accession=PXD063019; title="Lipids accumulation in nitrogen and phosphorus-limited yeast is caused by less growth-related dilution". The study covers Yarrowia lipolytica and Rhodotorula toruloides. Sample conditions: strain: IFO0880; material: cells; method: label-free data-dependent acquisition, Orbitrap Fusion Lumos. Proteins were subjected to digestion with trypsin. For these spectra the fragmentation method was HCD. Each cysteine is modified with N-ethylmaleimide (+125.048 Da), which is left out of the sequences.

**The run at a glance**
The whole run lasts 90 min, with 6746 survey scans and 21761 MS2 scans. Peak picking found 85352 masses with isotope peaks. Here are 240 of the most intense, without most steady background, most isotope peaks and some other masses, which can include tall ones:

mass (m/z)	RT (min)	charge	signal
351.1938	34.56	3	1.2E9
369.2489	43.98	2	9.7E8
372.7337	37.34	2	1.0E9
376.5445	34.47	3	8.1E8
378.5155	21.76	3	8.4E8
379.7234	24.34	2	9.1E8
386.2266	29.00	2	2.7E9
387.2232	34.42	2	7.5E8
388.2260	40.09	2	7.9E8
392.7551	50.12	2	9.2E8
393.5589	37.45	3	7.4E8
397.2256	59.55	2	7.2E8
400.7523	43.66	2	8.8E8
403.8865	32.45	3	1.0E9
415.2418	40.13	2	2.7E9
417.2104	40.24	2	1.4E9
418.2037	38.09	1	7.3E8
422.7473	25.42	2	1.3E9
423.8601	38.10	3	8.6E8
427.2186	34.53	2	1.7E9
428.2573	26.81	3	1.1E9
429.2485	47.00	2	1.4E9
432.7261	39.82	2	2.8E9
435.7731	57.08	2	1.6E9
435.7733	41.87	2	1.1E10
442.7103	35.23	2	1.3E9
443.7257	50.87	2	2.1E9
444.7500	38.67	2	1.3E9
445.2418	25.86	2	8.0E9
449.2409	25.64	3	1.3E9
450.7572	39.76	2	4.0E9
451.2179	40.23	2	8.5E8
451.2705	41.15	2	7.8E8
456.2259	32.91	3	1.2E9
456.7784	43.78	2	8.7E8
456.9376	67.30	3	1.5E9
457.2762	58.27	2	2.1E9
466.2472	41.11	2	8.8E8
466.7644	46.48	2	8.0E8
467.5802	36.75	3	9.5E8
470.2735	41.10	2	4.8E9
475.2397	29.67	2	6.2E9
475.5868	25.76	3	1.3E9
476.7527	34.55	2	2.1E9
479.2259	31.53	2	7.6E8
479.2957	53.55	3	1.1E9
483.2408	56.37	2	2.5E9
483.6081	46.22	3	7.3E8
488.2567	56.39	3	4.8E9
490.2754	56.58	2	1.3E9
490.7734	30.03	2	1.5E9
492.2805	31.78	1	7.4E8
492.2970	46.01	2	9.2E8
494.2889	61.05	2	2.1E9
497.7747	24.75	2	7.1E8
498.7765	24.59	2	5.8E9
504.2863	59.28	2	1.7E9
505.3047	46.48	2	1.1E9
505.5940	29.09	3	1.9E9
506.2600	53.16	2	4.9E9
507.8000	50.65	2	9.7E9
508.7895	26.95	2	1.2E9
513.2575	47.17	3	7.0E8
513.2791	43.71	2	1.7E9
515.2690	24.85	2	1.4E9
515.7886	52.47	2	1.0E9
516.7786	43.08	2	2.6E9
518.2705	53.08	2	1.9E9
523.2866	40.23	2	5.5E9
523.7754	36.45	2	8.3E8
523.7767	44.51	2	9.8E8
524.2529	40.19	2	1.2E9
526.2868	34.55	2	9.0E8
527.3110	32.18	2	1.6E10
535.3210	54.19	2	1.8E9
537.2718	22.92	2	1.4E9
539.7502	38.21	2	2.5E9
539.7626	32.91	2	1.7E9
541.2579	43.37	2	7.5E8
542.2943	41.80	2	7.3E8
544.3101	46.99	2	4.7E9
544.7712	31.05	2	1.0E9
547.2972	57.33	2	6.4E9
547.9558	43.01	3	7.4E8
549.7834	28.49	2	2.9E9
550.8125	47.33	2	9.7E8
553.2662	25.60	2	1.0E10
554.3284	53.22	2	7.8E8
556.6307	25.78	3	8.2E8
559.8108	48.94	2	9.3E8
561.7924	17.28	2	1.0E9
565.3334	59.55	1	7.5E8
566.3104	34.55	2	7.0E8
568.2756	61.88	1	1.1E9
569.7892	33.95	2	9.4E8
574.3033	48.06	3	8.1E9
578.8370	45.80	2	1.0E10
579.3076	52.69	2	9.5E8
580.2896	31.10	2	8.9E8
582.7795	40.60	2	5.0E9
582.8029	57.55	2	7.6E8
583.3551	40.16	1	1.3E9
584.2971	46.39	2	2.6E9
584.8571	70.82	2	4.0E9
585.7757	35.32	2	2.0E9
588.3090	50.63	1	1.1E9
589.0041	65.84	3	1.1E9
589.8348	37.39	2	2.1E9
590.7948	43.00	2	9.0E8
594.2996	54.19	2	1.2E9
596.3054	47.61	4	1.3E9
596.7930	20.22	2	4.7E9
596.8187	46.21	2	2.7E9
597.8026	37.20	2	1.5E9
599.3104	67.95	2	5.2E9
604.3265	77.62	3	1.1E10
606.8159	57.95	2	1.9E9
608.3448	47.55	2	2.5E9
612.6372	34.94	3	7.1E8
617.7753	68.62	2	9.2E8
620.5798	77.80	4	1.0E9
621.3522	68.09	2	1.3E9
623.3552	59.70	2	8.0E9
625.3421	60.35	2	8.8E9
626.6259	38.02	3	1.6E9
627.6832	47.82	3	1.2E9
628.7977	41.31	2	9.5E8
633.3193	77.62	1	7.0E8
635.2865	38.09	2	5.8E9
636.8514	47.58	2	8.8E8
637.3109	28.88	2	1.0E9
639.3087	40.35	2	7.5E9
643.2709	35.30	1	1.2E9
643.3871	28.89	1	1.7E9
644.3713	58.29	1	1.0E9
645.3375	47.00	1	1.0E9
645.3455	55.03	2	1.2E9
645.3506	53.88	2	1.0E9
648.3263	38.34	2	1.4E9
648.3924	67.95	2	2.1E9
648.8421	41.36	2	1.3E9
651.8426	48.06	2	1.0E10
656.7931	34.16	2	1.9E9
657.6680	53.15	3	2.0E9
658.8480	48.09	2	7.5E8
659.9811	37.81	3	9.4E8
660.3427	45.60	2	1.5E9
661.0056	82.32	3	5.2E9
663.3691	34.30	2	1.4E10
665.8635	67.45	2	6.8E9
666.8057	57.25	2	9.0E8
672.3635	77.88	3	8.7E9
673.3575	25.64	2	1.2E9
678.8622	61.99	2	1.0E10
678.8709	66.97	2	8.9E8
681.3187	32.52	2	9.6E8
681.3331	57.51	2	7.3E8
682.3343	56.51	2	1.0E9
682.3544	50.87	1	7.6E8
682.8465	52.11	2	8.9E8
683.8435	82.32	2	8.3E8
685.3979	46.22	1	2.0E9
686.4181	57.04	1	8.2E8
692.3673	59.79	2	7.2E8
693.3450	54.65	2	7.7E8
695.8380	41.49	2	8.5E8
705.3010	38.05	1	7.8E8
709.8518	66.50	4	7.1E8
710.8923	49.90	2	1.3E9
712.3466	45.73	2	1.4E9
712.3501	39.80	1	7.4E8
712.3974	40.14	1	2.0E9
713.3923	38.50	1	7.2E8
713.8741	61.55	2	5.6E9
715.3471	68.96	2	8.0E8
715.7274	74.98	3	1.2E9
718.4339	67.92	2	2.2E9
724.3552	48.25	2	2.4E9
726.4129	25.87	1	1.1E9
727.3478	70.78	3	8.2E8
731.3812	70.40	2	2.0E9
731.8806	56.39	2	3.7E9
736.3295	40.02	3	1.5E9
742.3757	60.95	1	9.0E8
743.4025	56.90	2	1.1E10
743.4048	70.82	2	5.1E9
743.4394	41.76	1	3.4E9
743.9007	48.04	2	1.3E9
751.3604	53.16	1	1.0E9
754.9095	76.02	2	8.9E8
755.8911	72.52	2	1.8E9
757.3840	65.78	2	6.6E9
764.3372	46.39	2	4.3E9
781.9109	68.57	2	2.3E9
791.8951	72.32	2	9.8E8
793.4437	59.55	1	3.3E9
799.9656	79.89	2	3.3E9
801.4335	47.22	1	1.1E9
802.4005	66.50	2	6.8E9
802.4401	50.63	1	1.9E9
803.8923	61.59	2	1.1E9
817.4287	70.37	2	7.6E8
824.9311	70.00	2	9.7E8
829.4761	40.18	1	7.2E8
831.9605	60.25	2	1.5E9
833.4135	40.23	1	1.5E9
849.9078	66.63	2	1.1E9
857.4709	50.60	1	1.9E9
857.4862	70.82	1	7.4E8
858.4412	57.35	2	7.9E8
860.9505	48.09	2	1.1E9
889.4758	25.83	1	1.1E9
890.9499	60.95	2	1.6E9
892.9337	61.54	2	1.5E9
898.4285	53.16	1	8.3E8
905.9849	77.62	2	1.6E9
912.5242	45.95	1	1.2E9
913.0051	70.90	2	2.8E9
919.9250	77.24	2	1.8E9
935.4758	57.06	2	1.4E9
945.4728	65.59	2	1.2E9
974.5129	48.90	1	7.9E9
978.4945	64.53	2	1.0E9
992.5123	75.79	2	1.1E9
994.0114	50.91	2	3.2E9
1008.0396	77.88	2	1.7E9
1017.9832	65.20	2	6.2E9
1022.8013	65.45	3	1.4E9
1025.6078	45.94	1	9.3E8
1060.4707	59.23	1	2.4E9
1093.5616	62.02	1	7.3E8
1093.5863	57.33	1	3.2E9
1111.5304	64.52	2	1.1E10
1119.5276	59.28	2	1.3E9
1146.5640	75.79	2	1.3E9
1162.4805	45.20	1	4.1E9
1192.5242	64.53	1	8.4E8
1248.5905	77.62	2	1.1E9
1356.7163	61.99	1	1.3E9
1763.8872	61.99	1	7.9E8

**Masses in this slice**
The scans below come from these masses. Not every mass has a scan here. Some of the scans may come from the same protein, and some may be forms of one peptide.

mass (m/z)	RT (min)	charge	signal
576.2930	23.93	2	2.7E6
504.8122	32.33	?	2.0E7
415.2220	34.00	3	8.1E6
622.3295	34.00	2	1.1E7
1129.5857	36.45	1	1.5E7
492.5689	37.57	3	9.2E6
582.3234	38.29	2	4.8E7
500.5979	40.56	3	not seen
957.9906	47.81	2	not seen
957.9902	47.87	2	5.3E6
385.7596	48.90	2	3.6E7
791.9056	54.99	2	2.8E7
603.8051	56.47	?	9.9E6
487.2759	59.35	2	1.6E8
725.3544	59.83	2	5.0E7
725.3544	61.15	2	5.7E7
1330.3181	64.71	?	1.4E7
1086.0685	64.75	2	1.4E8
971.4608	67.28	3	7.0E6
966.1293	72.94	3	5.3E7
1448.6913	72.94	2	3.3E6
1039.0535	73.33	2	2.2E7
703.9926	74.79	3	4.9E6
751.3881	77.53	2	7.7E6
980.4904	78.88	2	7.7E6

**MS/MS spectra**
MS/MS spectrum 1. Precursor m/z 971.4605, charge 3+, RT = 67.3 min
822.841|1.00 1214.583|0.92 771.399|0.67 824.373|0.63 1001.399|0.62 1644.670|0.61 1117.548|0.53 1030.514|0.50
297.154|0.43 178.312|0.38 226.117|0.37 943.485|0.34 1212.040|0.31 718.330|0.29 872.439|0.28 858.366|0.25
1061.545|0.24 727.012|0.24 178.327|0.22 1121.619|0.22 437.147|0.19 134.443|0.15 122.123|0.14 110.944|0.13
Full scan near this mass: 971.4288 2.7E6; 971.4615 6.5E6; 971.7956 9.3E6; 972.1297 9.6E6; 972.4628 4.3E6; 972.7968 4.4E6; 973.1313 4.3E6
Candidate: SRQPQDM[Oxidation]LLEPSYSFSSATPDELAAR (60%); alternatively none of these (40%)
Protein: Methyltransferase type 11 (AAT19DRAFT_15273, A0A2T0A711), if the peptide is right
Annotation:
y7 771.399
y8 872.439
y9 943.485
y10 1030.514
y11 1117.548
b10 1214.583

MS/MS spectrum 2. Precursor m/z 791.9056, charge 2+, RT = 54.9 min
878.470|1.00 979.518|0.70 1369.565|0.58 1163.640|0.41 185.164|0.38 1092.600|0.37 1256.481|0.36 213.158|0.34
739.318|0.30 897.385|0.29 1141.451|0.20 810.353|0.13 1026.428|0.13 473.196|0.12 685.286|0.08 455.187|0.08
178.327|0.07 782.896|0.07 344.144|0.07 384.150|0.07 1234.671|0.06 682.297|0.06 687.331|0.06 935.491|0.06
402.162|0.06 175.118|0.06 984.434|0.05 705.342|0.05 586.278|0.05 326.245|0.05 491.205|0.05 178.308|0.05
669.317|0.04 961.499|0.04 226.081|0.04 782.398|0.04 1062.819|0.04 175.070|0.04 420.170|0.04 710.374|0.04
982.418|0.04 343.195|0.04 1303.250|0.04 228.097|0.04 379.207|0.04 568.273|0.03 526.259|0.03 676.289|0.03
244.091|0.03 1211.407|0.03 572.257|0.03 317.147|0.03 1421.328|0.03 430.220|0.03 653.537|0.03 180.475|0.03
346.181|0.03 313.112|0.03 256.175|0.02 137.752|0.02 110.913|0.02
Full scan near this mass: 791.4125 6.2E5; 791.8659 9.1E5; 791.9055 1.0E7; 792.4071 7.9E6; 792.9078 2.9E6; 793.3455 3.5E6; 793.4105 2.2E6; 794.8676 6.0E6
Candidate: SSSSAALTPAALYTSR (99%)
Protein: Protein SMG7 (AAT19DRAFT_10346, A0A2T0A0E0)
Annotation:
b2 175.070
y1 175.118
b3-H2O 244.091
internal-SSAA 317.147
internal-SAAL 343.195
b5-H2O 402.162
b5 420.170
b6-H2O 473.196
b6 491.205
y4 526.259
b7-H2O 586.278
b8-H2O 687.331
b8 705.342
y6 710.374
prec-H2O++ 782.896
y8 878.470
y9-H2O 961.499
y9 979.518
y10 1092.600
y11 1163.640
y12 1234.671

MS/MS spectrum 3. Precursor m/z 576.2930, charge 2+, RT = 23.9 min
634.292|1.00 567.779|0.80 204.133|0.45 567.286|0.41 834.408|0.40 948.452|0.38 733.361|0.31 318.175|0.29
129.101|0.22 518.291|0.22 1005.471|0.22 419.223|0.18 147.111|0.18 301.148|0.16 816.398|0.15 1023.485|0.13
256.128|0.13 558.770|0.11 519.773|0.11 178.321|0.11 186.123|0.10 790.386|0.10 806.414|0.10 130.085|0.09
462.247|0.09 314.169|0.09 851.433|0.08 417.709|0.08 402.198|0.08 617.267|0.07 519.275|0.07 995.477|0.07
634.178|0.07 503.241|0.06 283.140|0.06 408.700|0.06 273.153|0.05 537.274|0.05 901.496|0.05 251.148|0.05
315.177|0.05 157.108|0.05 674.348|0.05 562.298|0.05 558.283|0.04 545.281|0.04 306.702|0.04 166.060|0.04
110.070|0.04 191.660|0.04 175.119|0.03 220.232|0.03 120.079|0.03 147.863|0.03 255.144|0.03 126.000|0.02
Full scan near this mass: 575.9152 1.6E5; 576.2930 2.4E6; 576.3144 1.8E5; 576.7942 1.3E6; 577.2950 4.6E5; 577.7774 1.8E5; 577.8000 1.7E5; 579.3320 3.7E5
Candidate: RSAFGDVTNGK (99%)
Protein: G2/mitotic-specific cyclin CYB1 (AAT19DRAFT_9372, A0A2T0A219)
Annotation:
immonium F 120.079
y1-H2O 129.101
y1-NH3 130.085
y1 147.111
y2-H2O 186.123
y2 204.133
y3-NH3 301.148
b3 315.177
y3 318.175
y4-NH3 402.198
b8-H2O++ 408.700
b8++ 417.709
y4 419.223
b4 462.247
b10++ 503.241
y5 518.291
prec-H2O++ 567.286
prec-NH3++ 567.779
b6-NH3 617.267
b6 634.292
b7 733.361
a8 806.414
b8-H2O 816.398
b8 834.408
b9 948.452
y10 995.477
b10 1005.471

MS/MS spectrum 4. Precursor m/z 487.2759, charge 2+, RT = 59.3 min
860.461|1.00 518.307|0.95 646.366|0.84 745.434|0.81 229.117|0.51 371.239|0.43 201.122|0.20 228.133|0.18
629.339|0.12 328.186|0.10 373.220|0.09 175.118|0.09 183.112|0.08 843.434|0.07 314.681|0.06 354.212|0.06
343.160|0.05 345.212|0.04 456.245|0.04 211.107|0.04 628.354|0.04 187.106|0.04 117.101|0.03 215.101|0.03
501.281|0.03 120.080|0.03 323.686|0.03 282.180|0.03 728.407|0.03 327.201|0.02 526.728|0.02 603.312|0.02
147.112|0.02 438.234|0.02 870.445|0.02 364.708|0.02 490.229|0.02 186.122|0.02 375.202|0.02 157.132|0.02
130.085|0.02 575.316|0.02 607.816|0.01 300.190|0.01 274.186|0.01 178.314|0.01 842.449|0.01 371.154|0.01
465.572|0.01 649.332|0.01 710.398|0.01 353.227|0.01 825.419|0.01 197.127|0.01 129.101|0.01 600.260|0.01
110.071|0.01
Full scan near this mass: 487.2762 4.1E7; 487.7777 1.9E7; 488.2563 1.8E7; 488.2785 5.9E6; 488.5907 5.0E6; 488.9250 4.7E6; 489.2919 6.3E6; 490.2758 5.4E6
Candidate: IDVQFPVR (99%)
Protein: Cytochrome oxidase complex assembly protein 1-domain containing protein (FGENESH: predicted gene_5.374, A0A0K3CDI0)
Annotation:
immonium F 120.080
y1 175.118
internal-DV-CO 187.106
internal-PV 197.127
a2 201.122
b2-H2O 211.107
internal-DV 215.101
internal-VQ 228.133
b2 229.117
y2 274.186
a3 300.190
y5++ 323.686
b3 328.186
internal-DVQ 343.160
y3-H2O 353.227
y3-NH3 354.212
y6-NH3++ 364.708
y3 371.239
y6++ 373.220
internal-VQF 375.202
b4-H2O 438.234
b4 456.245
internal-DVQF 490.229
y4-NH3 501.281
y4 518.307
a5 575.316
b5 603.312
y5-NH3 629.339
y5 646.366
y6-NH3 728.407
y6 745.434
y7-H2O 842.449
y7-NH3 843.434
y7 860.461

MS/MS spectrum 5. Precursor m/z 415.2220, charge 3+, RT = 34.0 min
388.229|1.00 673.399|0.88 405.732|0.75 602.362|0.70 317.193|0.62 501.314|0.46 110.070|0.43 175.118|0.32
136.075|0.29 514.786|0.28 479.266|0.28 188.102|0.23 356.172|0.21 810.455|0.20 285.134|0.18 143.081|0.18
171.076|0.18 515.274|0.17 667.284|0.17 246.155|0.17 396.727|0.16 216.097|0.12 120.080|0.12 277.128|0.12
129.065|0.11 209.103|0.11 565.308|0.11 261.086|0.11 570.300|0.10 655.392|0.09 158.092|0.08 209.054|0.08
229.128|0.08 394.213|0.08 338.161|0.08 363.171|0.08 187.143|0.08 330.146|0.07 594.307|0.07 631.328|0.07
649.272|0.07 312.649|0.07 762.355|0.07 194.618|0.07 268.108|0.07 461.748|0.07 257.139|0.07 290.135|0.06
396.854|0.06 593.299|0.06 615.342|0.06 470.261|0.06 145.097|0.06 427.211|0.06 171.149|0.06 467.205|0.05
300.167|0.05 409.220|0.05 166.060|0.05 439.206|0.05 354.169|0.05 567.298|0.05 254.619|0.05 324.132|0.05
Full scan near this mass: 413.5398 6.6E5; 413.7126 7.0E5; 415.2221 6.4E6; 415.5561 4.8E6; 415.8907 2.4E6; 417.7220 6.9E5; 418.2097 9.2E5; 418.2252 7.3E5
Candidate: NTAFHATLAAAR (99%)
Protein: Methyltransferase type 11 (AAT19DRAFT_15273, A0A2T0A711)
Annotation:
immonium H 110.070
immonium F 120.080
internal-AA 143.081
y1-NH3 158.092
y1 175.118
a2 188.102
y4++ 194.618
internal-HA 209.103
b2 216.097
y2-NH3 229.128
y2 246.155
internal-FH-CO 257.139
b5-H2O++ 277.128
internal-FH 285.134
y3-NH3 300.167
b6-H2O++ 312.649
y3 317.193
internal-AFH 356.172
b7-H2O++ 363.171
y4 388.229
y8-H2O++ 396.727
y8++ 405.732
prec-H2O+++ 409.220
internal-AFHA 427.211
y9-H2O++ 470.261
y9++ 479.266
y5 501.314
y10++ 514.786
y11++ 565.308
y6 602.362
y7-H2O 655.392
y7 673.399
y8 810.455

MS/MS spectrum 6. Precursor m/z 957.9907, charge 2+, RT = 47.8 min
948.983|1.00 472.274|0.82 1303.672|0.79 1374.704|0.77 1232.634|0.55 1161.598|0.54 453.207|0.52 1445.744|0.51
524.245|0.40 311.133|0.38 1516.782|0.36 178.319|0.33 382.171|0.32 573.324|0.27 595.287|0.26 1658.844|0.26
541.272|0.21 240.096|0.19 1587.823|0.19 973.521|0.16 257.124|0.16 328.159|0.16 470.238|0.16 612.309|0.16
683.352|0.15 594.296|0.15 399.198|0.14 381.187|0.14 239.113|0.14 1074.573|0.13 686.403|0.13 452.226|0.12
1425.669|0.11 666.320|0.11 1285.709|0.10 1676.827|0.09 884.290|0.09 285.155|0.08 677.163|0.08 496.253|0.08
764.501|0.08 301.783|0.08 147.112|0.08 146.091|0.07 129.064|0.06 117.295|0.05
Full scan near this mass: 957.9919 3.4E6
Candidate: QQAAAAAAASTSAELTPEVK (99%)
Protein: [histone H3]-trimethyl-L-lysine(4) demethylase (FGENESH: predicted gene_7.265, A0A0K3CE53)
Annotation:
y1 147.112
b2-H2O 239.113
b2-NH3 240.096
b2 257.124
internal-AAAA 285.155
b3-NH3 311.133
b3 328.159
b4-H2O 381.187
b4-NH3 382.171
b4 399.198
b5-H2O 452.226
b5-NH3 453.207
b5 470.238
y4 472.274
b6-NH3 524.245
b6 541.272
y5 573.324
b7-H2O 594.296
b7-NH3 595.287
b7 612.309
b8-NH3 666.320
b8 683.352
y6 686.403
prec-H2O++ 948.983
y9 973.521
y10 1074.573
y11 1161.598
y12 1232.634
y13 1303.672
y14 1374.704
y15 1445.744
y16 1516.782
y17 1587.823
y18 1658.844

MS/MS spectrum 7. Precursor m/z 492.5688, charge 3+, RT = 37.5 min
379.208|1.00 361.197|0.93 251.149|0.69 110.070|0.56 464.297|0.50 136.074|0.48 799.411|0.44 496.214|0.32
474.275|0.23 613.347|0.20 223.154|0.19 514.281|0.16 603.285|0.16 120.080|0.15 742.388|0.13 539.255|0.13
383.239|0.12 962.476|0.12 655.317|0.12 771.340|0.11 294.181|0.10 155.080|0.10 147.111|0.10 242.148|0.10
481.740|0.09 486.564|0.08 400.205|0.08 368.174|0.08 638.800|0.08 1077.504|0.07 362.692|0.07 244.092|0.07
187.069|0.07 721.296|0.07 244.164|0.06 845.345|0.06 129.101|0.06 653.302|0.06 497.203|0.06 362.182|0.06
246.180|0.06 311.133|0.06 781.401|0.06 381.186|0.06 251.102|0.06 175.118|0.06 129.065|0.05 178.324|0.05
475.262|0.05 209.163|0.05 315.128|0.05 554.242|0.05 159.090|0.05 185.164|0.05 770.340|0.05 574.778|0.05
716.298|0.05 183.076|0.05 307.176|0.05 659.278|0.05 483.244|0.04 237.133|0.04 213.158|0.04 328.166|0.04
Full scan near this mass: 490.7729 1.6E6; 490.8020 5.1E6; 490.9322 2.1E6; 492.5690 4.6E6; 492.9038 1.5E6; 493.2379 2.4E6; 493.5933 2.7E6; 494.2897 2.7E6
Candidate: QAAGADYGEVMHVK (99%)
Protein: BY PROTMAP: gi|472586370|gb|EMS23898.1| transcription factor TFIIIC complex subunit Tfc6 [Rhodosporidium toruloides NP11] gi|647397542|emb|CDR40640.1| RHTO0S05e05732g1_1 [Rhodosporidium toruloides] (FGENESH: predicted gene_12.94, A0A0K3CM79)
Annotation:
immonium H 110.070
internal-AG 129.065
y1-H2O 129.101
immonium Y 136.074
y1 147.111
b2-NH3 183.076
internal-AD 187.069
internal-HV 237.133
internal-GAD 244.092
y2 246.180
y5++ 307.176
b4-NH3 311.133
internal-AGAD 315.128
b4 328.166
y6-H2O++ 362.692
internal-VMH 368.174
b5-H2O 381.186
y3 383.239
y7++ 400.205
y8++ 481.740
prec-H2O+++ 486.564
b6-H2O 496.214
b6-NH3 497.203
y4 514.281
y9++ 539.255
y10++ 574.778
y11++ 603.285
y5 613.347
y12++ 638.800
b7-H2O 659.278
b8-H2O 716.298
y6 742.388
y7-H2O 781.401
y7 799.411
b9-H2O 845.345
y8 962.476
y9 1077.504

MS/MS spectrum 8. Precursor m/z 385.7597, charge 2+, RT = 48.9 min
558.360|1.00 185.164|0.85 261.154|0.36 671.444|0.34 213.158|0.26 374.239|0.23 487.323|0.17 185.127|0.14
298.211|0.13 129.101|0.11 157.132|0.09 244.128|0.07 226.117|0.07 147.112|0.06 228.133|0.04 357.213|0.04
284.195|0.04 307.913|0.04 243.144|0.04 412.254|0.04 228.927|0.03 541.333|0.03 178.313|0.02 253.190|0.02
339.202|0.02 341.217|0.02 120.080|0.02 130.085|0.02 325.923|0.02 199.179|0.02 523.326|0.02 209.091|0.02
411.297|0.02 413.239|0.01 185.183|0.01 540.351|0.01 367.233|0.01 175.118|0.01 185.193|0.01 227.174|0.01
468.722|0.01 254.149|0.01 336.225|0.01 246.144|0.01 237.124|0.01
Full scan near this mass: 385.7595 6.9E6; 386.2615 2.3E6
Candidate: VLALLNK (95%)
Protein: BY PROTMAP: gi|472583864|gb|EMS21480.1| Ras GTPase-activating protein [Rhodosporidium toruloides NP11] gi|647403649|emb|CDR49740.1| RHTO0S31e00562g1_1 [Rhodosporidium toruloides] (FGENESH: predicted gene_16.47, A0A0K3CRN1)
Annotation:
y1-H2O 129.101
y1-NH3 130.085
y1 147.112
internal-LA-CO 157.132
internal-LA 185.127
a2 185.164
internal-LL-CO 199.179
b2 213.158
internal-LL 227.174
internal-LN 228.133
y2-H2O 243.144
y2-NH3 244.128
y2 261.154
b3 284.195
internal-LAL 298.211
y6++ 336.225
internal-LLN 341.217
y3-NH3 357.213
y3 374.239
internal-LALL 411.297
internal-ALLN 412.254
y4 487.323
y5-NH3 541.333
y5 558.360
y6 671.444

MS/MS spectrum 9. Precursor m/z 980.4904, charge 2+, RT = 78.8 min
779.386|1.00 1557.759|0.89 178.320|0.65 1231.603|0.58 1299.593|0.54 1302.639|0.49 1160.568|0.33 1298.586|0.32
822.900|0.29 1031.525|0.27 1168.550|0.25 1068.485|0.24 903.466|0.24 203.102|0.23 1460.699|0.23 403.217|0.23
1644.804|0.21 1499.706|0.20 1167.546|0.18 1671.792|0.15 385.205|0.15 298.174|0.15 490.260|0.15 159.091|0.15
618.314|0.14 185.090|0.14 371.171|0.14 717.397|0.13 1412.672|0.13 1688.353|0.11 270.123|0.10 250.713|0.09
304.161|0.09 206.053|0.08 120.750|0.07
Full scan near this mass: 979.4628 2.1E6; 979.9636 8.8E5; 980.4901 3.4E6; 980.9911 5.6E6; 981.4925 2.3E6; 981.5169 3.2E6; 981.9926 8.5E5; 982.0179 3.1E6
Candidate: TTLSPSAAAEQWVQSVER (99%)
Protein: BY PROTMAP: gi|647394599|emb|CDR35830.1| RHTO0S01e08042g1_1 [Rhodosporidium toruloides] (FGENESH: predicted gene_10.5, A0A0K3CKV0)
Annotation:
immonium W 159.091
b2-H2O 185.090
b2 203.102
b3-H2O 298.174
y2 304.161
b4-H2O 385.205
b4 403.217
y4 490.260
y5 618.314
y14++ 779.386
y15++ 822.900
y7 903.466
y8 1031.525
y9 1160.568
y10 1231.603
y11 1302.639
y13 1460.699
b15 1557.759
y15 1644.804

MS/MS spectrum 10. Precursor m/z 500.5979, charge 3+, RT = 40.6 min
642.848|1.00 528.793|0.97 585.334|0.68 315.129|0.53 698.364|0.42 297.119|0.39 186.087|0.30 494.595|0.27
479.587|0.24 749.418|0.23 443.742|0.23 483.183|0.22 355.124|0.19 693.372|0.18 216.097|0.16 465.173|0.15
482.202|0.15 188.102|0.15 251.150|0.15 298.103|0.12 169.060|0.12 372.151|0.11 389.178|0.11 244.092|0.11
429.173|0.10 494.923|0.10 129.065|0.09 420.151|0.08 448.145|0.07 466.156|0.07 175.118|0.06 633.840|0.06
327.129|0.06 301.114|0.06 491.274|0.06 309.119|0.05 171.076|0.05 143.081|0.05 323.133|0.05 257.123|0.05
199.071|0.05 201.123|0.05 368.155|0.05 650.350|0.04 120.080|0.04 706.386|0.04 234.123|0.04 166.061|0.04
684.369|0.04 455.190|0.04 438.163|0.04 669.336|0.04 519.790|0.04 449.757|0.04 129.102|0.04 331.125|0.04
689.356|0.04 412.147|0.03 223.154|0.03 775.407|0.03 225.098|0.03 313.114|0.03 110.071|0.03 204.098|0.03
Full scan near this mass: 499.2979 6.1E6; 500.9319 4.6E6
Candidate: NTDIGTIVERPER (99%)
Protein: Histone deacetylase domain-domain containing protein (AAT19DRAFT_12362, A0A2T0AG33)
Annotation:
y1 175.118
a2 188.102
b2-NH3 199.071
b2 216.097
b3-H2O 313.114
b3 331.125
y7++ 449.757
y8-H2O++ 491.274
prec-H2O+++ 494.595
prec-NH3+++ 494.923
y9-H2O++ 519.790
y9++ 528.793
y10++ 585.334
y11-H2O++ 633.840
y11++ 642.848
y5-NH3 669.336
y12-H2O++ 684.369
y12++ 693.372

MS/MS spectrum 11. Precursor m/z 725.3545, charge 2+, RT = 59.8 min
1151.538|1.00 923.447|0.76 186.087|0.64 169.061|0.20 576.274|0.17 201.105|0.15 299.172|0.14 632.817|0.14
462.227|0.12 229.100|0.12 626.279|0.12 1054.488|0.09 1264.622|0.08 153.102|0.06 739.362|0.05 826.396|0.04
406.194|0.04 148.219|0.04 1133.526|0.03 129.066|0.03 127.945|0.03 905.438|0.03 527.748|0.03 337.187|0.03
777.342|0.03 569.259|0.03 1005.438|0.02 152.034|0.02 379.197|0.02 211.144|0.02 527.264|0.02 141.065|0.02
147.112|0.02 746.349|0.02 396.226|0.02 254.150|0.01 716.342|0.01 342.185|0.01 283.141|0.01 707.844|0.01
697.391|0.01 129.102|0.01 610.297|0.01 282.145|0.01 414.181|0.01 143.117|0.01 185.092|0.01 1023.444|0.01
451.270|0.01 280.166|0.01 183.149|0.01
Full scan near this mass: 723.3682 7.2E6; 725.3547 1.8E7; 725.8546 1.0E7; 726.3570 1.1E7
Candidate: GQLPMPSIGYGSN[Deamidated]K (95%)
Protein: 60S ribosomal protein l32 (Rt10032_c19g6132, A0A511KQC5)
Annotation:
y1-H2O 129.102
y1 147.112
b2-NH3 169.061
internal-LP-CO 183.149
internal-PS 185.092
b2 186.087
internal-PM-CO 201.105
internal-LP 211.144
internal-PM 229.100
b3-NH3 282.145
b3 299.172
internal-LPM 342.185
b4-NH3 379.197
b4 396.226
y4 406.194
y9++ 462.227
b5 527.264
y10++ 527.748
y5 569.259
y11++ 576.274
y6 626.279
y12++ 632.817
y7 739.362
y8 826.396
y9-H2O 905.438
y9 923.447
y10 1054.488
y11-H2O 1133.526
y11 1151.538
y12 1264.622

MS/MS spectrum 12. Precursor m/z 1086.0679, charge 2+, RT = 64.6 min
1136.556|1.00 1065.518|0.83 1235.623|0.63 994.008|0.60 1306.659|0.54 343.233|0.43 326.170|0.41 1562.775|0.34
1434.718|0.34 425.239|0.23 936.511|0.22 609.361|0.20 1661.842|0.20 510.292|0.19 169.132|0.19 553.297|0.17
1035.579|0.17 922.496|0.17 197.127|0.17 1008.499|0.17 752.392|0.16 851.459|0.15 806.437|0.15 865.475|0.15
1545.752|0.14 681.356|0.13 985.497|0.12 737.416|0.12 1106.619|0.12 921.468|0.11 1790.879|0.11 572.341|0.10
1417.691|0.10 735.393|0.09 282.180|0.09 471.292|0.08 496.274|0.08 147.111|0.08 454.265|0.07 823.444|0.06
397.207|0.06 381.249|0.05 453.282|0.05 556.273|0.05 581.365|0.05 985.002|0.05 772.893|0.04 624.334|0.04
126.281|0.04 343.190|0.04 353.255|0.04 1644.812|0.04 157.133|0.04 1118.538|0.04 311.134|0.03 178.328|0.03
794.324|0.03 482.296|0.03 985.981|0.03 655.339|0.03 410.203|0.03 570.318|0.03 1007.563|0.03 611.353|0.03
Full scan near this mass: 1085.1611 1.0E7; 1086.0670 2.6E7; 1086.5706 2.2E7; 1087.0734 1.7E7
Candidate: ALPVEVQQAVAGSDAYTQPVK (99%)
Protein: Methyltransferase type 11 (AAT19DRAFT_15273, A0A2T0A711)
Annotation:
y1 147.111
a2 157.133
internal-PV-CO 169.132
internal-PV 197.127
b3 282.180
internal-PVE 326.170
y3 343.233
a4 353.255
b4 381.249
internal-PVEV 425.239
y4-H2O 453.282
y4-NH3 454.265
y4 471.292
a5 482.296
b5 510.292
internal-PVEVQ 553.297
y5 572.341
a6 581.365
b6 609.361
internal-PVEVQQ 681.356
b7 737.416
y15-H2O++ 772.893
y7 806.437
b8 865.475
y8 921.468
b9 936.511
y19-H2O++ 985.002
y19-NH3++ 985.497
y19++ 994.008
y9 1008.499
b10 1035.579
y10 1065.518
b11 1106.619
y11-H2O 1118.538
y11 1136.556
y12 1235.623
y13 1306.659
y14-NH3 1417.691
y14 1434.718
y15-NH3 1545.752
y15 1562.775
y16-NH3 1644.812
y16 1661.842
y17 1790.879

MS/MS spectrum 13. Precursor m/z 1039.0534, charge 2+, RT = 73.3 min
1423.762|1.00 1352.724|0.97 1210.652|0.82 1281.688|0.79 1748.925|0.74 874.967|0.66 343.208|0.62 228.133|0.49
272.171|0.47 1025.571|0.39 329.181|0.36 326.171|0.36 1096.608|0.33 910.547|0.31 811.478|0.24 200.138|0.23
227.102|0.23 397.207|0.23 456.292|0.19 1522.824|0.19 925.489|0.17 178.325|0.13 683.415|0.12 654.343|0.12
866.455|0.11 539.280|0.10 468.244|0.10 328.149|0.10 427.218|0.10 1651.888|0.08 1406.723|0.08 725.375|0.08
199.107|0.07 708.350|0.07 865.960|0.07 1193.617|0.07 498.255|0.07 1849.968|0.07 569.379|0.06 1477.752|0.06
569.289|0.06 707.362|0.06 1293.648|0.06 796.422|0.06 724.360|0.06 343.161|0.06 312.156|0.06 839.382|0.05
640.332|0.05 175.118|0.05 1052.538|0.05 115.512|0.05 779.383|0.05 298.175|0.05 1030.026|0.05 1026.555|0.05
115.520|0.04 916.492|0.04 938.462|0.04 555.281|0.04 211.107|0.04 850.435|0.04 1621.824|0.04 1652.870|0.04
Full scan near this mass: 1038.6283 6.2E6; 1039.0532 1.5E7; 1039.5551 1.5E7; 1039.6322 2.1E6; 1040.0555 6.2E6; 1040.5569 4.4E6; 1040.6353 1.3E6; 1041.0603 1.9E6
Candidate: NITPEVAAANADVQNIIAPR (99%)
Protein: BY PROTMAP: gi|472583864|gb|EMS21480.1| Ras GTPase-activating protein [Rhodosporidium toruloides NP11] gi|647403649|emb|CDR49740.1| RHTO0S31e00562g1_1 [Rhodosporidium toruloides] (FGENESH: predicted gene_16.47, A0A0K3CRN1)
Annotation:
y1 175.118
internal-TP 199.107
a2 200.138
b2-NH3 211.107
internal-PE 227.102
b2 228.133
y2 272.171
b3-NH3 312.156
internal-PEV 326.171
internal-TPE 328.149
b3 329.181
internal-DVQ 343.161
y3 343.208
internal-PEVA 397.207
internal-TPEV 427.218
y4 456.292
internal-PEVAA 468.244
internal-PEVAAA 539.280
b5 555.281
y5 569.379
b6 654.343
y6 683.415
b7-NH3 708.350
b7 725.375
b8-NH3 779.383
b8 796.422
y7 811.478
b9-NH3 850.435
y17-H2O++ 865.960
y17-NH3++ 866.455
y17++ 874.967
y8 910.547
y18-H2O++ 916.492
y18++ 925.489
y9 1025.571
b11 1052.538
y10 1096.608
y11-NH3 1193.617
y11 1210.652
y12 1281.688
y13 1352.724
y14-NH3 1406.723
y14 1423.762
y15 1522.824
b16 1621.824
y16 1651.888
y17 1748.925
y18 1849.968

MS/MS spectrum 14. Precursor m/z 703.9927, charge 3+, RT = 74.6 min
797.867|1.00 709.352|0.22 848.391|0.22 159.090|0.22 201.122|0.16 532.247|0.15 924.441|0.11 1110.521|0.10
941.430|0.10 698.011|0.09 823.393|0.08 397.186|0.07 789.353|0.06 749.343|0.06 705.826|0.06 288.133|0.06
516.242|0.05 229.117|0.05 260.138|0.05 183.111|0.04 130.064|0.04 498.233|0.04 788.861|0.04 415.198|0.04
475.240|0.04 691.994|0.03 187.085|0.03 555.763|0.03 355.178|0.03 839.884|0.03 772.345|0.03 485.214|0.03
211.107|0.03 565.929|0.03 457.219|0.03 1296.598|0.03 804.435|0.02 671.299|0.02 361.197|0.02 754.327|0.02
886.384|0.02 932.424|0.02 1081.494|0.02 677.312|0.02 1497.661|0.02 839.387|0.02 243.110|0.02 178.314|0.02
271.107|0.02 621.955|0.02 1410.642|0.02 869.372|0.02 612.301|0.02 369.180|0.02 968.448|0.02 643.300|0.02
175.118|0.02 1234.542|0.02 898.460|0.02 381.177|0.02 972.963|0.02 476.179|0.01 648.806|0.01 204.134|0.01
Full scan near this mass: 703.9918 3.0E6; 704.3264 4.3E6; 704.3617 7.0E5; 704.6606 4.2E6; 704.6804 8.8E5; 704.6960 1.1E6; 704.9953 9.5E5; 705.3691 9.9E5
Candidate: EVWTPSGGWWTNPHNWR (99%)
Protein: Uncharacterized protein (FGENESH: predicted gene_2.183, A0A0K3C8G4)
Annotation:
immonium W 159.090
y1 175.118
a2 201.122
b2-H2O 211.107
b2 229.117
internal-WT-CO 260.138
internal-WT 288.133
y5++ 355.178
y2 361.197
b3-H2O 397.186
b3 415.198
y3 475.240
internal-PSGGW 485.214
b4-H2O 498.233
b4 516.242
y8++ 555.763
y14+++ 565.929
y4 612.301
y9++ 648.806
y10++ 677.312
y11++ 705.826
y5 709.352
y12++ 749.343
y13-H2O++ 788.861
y13-NH3++ 789.353
y13++ 797.867
y6 823.393
y14-H2O++ 839.387
y14-NH3++ 839.884
y14++ 848.391
y7 924.441
y15-H2O++ 932.424
y15++ 941.430
y8 1110.521
y9 1296.598
y11 1410.642
y12 1497.661

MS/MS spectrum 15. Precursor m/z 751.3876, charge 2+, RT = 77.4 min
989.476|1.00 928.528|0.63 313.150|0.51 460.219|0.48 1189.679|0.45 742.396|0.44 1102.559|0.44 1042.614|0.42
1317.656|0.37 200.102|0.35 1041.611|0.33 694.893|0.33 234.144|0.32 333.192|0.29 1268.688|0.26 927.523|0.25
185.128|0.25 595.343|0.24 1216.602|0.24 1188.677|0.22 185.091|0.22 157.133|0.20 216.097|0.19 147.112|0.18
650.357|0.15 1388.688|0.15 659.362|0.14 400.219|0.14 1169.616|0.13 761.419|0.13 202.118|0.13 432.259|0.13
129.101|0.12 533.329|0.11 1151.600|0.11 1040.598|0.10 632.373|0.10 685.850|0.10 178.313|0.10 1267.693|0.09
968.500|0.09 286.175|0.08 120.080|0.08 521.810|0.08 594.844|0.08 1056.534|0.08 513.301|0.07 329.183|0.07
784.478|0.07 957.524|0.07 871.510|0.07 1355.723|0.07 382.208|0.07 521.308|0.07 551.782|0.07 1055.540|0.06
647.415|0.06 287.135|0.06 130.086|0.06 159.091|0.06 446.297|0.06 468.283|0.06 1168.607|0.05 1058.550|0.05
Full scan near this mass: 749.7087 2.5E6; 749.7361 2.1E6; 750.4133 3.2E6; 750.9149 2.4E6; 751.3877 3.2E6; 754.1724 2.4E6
Candidate: IATNICESIVWK (99%)
Protein: RHTO0S06e09208g1_1 (RHTO0S_06e09208g, A0A061AWP1)
Annotation:
y1-H2O 129.101
y1-NH3 130.086
y1 147.112
a2 157.133
immonium W 159.091
b2 185.128
b3 286.175
internal-ATN 287.135
internal-TNI 329.183
y2 333.192
b4-H2O 382.208
b4 400.219
y3 432.259
b5 513.301
y8++ 551.782
y5 632.373
y11-H2O++ 685.850
y6 761.419
y7 989.476
y8 1102.559
y9 1216.602
y10 1317.656
y11 1388.688

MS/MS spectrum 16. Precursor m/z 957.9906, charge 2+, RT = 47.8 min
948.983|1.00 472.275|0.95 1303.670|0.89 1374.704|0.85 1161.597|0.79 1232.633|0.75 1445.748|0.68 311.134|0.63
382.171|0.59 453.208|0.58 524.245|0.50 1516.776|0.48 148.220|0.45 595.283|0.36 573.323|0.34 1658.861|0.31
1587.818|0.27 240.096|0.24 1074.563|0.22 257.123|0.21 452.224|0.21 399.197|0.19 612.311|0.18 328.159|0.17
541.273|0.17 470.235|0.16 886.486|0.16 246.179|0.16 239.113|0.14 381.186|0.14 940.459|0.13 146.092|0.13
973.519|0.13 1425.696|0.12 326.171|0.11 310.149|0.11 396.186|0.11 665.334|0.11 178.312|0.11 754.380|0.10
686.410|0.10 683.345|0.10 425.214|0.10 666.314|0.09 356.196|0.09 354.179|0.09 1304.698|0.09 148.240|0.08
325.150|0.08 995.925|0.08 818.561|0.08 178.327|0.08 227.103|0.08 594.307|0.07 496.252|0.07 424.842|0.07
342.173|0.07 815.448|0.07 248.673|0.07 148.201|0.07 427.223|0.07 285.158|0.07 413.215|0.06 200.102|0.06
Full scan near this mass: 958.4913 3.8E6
Same precursor as scan 6 and at about the same time. Shared peaks include that scan's y11, y12, y13, y14, y15, y16, y17 and y18.
Candidate: QQAAAAAAASTSAELTPEVK (99%)
Protein: [histone H3]-trimethyl-L-lysine(4) demethylase (FGENESH: predicted gene_7.265, A0A0K3CE53)
Annotation:
internal-QA 200.102
internal-PE 227.103
b2-H2O 239.113
b2-NH3 240.096
y2 246.179
b2 257.123
b3-H2O 310.149
b3-NH3 311.134
internal-PEV 326.171
b3 328.159
internal-QAAA 342.173
b4-H2O 381.186
b4-NH3 382.171
b4 399.197
b5-H2O 452.224
b5-NH3 453.208
b5 470.235
y4 472.275
b6-NH3 524.245
b6 541.273
y5 573.323
b7-NH3 595.283
b7 612.311
b8-H2O 665.334
b8-NH3 666.314
b8 683.345
y6 686.410
b9 754.380
y7 815.448
y8 886.486
prec-H2O++ 948.983
y9 973.519
y10 1074.563
y11 1161.597
y12 1232.633
y13 1303.670
y14 1374.704
b16-H2O 1425.696
y15 1445.748
y16 1516.776
y17 1587.818
y18 1658.861

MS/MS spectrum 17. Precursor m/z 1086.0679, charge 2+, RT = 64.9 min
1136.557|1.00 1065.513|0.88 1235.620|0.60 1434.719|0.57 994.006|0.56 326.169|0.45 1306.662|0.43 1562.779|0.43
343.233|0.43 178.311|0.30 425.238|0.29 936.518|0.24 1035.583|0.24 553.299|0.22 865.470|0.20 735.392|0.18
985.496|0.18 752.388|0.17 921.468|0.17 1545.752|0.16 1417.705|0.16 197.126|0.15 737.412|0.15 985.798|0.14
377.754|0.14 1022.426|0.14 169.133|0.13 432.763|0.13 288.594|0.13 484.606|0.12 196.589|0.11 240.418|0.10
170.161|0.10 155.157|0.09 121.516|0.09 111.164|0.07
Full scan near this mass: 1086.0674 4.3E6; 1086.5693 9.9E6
The same precursor as scan 12 and at about the same time. Recurring here: that scan's y8, y10, y11, y12, y13, y14, y15 and y19++.
Candidate: ALPVEVQQAVAGSDAYTQPVK (99%)
Protein: Methyltransferase type 11 (AAT19DRAFT_15273, A0A2T0A711)
Annotation:
internal-PV-CO 169.133
internal-PV 197.126
internal-PVE 326.169
y3 343.233
internal-PVEV 425.238
internal-PVEVQ 553.299
y6 735.392
b7 737.412
b8 865.470
y8 921.468
b9 936.518
y19-NH3++ 985.496
y19++ 994.006
b10 1035.583
y10 1065.513
y11 1136.557
y12 1235.620
y13 1306.662
y14-NH3 1417.705
y14 1434.719
y15-NH3 1545.752
y15 1562.779

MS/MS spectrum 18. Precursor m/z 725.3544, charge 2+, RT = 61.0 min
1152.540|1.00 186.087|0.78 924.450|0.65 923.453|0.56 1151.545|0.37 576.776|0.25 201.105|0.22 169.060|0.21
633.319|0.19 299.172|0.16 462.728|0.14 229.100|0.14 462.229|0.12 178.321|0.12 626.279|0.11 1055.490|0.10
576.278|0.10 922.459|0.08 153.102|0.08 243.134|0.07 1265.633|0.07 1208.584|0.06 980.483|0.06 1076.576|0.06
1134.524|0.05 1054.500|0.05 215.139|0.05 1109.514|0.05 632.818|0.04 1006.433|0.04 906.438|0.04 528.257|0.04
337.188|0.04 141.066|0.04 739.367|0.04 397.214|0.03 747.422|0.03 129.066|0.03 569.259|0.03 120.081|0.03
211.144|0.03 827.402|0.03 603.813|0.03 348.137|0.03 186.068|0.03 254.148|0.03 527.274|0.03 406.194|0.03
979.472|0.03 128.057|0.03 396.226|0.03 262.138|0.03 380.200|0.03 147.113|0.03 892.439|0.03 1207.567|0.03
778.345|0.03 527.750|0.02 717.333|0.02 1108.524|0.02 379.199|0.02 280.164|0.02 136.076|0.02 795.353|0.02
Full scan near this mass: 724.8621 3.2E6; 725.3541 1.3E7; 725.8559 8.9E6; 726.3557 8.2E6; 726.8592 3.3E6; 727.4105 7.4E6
Same precursor as scan 11. The peaks in common include scan 11's y7, y9, y9++, y10, y10++, y11, y11++ and y12++.
Candidate: GQLPMPSIGYGSN[Deamidated]K (98%)
Protein: 60S ribosomal protein l32 (Rt10032_c19g6132, A0A511KQC5)
Annotation:
immonium Y 136.076
y1 147.113
b2-NH3 169.060
b2 186.087
internal-PM-CO 201.105
internal-LP 211.144
internal-PM 229.100
y2 262.138
b3 299.172
b4-NH3 379.199
b4 396.226
y4 406.194
y9++ 462.229
y9++ iso1 462.728
b5 527.274
y10++ 527.750
y5 569.259
y11++ 576.278
y6 626.279
y12++ 632.818
y7 739.367
y9-NH3 906.438
y9 923.453
y9 iso1 924.450
y10 1054.500
y11-NH3 1134.524
y11 1151.545

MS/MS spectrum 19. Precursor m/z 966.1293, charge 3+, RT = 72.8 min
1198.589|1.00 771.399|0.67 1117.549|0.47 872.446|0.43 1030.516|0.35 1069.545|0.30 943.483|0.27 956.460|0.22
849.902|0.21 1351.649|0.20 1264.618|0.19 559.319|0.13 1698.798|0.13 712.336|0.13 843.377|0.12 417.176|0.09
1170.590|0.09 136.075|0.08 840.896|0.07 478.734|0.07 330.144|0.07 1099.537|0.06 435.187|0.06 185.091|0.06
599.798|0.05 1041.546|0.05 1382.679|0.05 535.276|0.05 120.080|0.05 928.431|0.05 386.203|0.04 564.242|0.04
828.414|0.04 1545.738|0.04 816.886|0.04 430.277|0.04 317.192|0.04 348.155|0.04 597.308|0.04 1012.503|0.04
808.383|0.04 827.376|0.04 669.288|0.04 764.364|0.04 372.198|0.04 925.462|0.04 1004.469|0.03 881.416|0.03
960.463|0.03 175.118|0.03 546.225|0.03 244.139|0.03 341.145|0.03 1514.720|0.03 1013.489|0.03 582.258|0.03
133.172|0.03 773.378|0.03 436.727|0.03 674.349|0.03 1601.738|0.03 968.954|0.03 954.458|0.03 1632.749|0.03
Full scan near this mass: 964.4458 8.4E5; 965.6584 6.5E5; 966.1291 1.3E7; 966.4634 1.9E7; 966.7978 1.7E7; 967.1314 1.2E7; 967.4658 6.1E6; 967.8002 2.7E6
Candidate: SRQPQDMLLEPSYSFSSATPDELAAR (99%)
Protein: Methyltransferase type 11 (AAT19DRAFT_15273, A0A2T0A711)
Annotation:
immonium F 120.080
immonium Y 136.075
y1 175.118
internal-PS 185.091
b2 244.139
y3 317.192
internal-PQD 341.145
b6-NH3++ 348.155
b3 372.198
y7++ 386.203
y4 430.277
internal-PSYS 435.187
y8++ 436.727
b8++ 478.734
b9++ 535.276
y5 559.319
internal-PSYSF 582.258
b5 597.308
b10++ 599.798
internal-PSYSFS 669.288
y6 674.349
b6 712.336
b13-H2O++ 764.364
y7 771.399
b13++ 773.378
b14++ 816.886
y16-H2O++ 840.896
b7 843.377
y16++ 849.902
y8 872.446
b15-H2O++ 881.416
y9 943.483
b8 956.460
prec-NH3+++ 960.463
y10-H2O 1012.503
y10-NH3 1013.489
y10 1030.516
a9 1041.546
b9 1069.545
y11-H2O 1099.537
y11 1117.549
a10 1170.590
b10 1198.589
y12 1264.618
y13 1351.649
b12 1382.679
y14 1514.720
b13 1545.738
y15 1601.738
y16 1698.798

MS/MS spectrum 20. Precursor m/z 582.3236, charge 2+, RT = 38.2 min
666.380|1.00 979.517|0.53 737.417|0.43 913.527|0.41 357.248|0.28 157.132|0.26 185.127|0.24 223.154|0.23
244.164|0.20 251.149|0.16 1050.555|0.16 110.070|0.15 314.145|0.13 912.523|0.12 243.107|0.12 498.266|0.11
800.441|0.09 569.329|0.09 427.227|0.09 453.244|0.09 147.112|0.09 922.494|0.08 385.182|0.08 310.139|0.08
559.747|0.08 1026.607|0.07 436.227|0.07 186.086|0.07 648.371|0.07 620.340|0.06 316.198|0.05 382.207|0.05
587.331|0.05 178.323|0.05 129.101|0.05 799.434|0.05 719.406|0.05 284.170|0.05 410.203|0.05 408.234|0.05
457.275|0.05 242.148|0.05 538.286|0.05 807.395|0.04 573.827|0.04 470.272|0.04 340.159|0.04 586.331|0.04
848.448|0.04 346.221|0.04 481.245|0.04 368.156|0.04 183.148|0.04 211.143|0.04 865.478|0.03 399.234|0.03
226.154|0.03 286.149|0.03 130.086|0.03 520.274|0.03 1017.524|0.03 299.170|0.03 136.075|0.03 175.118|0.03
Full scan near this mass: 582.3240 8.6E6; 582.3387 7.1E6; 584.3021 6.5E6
Candidate: LAGGQAPPDPIK (95%)
Protein: [histone H3]-trimethyl-L-lysine(4) demethylase (FGENESH: predicted gene_7.265, A0A0K3CE53)
Annotation:
y1-H2O 129.101
y1-NH3 130.086
y1 147.112
a2 157.132
internal-PI-CO 183.148
b2 185.127
internal-GQ 186.086
internal-PI 211.143
b3 242.148
internal-GGQ 243.107
b4 299.170
internal-PPD 310.139
internal-AGGQ 314.145
y3 357.248
a5 399.234
b5-NH3 410.203
b5 427.227
y9-NH3++ 453.244
a6 470.272
b6-NH3 481.245
b6 498.266
internal-PPDPI 520.274
y5 569.329
y6-H2O 648.371
y6 666.380
y7-H2O 719.406
y7 737.417
b9 807.395
y8-NH3 848.448
y8 865.478
y9 922.494
y10 979.517
b11 1017.524
y11 1050.555

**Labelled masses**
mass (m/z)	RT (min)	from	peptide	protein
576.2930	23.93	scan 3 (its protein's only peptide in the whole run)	RSAFGDVTNGK	G2/mitotic-specific cyclin CYB1 (A0A2T0A219) (rests on one peptide)
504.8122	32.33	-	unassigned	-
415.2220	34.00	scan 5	NTAFHATLAAAR	Methyltransferase type 11 (A0A2T0A711)
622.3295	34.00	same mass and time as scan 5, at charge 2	NTAFHATLAAAR	Methyltransferase type 11 (A0A2T0A711)
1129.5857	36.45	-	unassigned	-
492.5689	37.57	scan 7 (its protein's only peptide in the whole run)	QAAGADYGEVMHVK	BY PROTMAP: gi|472586370|gb|EMS23898.1| transcription factor TFIIIC complex subunit Tfc6 [Rhodosporidium toruloides NP11] gi|647397542|emb|CDR40640.1| RHTO0S05e05732g1_1 [Rhodosporidium toruloides] (A0A0K3CM79) (rests on one peptide)
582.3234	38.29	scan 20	LAGGQAPPDPIK	[histone H3]-trimethyl-L-lysine(4) demethylase (A0A0K3CE53)
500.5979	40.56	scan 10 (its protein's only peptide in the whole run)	NTDIGTIVERPER	Histone deacetylase domain-domain containing protein (A0A2T0AG33) (rests on one peptide)
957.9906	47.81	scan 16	QQAAAAAAASTSAELTPEVK	[histone H3]-trimethyl-L-lysine(4) demethylase (A0A0K3CE53)
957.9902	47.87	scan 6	QQAAAAAAASTSAELTPEVK	[histone H3]-trimethyl-L-lysine(4) demethylase (A0A0K3CE53)
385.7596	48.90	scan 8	VLALLNK	BY PROTMAP: gi|472583864|gb|EMS21480.1| Ras GTPase-activating protein [Rhodosporidium toruloides NP11] gi|647403649|emb|CDR49740.1| RHTO0S31e00562g1_1 [Rhodosporidium toruloides] (A0A0K3CRN1)
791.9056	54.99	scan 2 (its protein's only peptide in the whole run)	SSSSAALTPAALYTSR	Protein SMG7 (A0A2T0A0E0) (rests on one peptide)
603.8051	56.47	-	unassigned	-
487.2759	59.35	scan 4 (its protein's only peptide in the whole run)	IDVQFPVR	Cytochrome oxidase complex assembly protein 1-domain containing protein (A0A0K3CDI0) (rests on one peptide)
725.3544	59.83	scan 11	GQLPMPSIGYGSN[Deamidated]K	60S ribosomal protein l32 (A0A511KQC5)
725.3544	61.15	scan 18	GQLPMPSIGYGSN[Deamidated]K	60S ribosomal protein l32 (A0A511KQC5)
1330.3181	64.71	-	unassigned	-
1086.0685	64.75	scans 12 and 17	ALPVEVQQAVAGSDAYTQPVK	Methyltransferase type 11 (A0A2T0A711)
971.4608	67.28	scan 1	SRQPQDM[Oxidation]LLEPSYSFSSATPDELAAR (uncertain)	Methyltransferase type 11 (A0A2T0A711), if the peptide is right
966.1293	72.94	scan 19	SRQPQDMLLEPSYSFSSATPDELAAR	Methyltransferase type 11 (A0A2T0A711)
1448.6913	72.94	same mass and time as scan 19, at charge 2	SRQPQDMLLEPSYSFSSATPDELAAR	Methyltransferase type 11 (A0A2T0A711)
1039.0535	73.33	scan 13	NITPEVAAANADVQNIIAPR	BY PROTMAP: gi|472583864|gb|EMS21480.1| Ras GTPase-activating protein [Rhodosporidium toruloides NP11] gi|647403649|emb|CDR49740.1| RHTO0S31e00562g1_1 [Rhodosporidium toruloides] (A0A0K3CRN1)
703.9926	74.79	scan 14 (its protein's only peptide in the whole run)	EVWTPSGGWWTNPHNWR	Uncharacterized protein (A0A0K3C8G4) (rests on one peptide)
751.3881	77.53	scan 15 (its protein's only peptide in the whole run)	IATNICESIVWK	RHTO0S06e09208g1_1 (A0A061AWP1) (rests on one peptide)
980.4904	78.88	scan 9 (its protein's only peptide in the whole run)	TTLSPSAAAEQWVQSVER	BY PROTMAP: gi|647394599|emb|CDR35830.1| RHTO0S01e08042g1_1 [Rhodosporidium toruloides] (A0A0K3CKV0) (rests on one peptide)

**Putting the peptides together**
- Scans 5, 12, 17 and 19: 3 peptides of Methyltransferase type 11 (AAT19DRAFT_15273, A0A2T0A711). These scans cover residues 111-131, 1163-1174 and 1176-1201 of its 1344 residues. Scan 1 may belong here too.
- Scans 6, 16 and 20: 2 peptides of [histone H3]-trimethyl-L-lysine(4) demethylase (FGENESH: predicted gene_7.265, A0A0K3CE53). These scans cover residues 87-106 and 328-339 of its 1045 residues.
- Scans 8 and 13: 2 peptides of BY PROTMAP: gi|472583864|gb|EMS21480.1| Ras GTPase-activating protein [Rhodosporidium toruloides NP11] gi|647403649|emb|CDR49740.1| RHTO0S31e00562g1_1 [Rhodosporidium toruloides] (FGENESH: predicted gene_16.47, A0A0K3CRN1). These scans cover residues 260-279 and 759-765 of its 771 residues.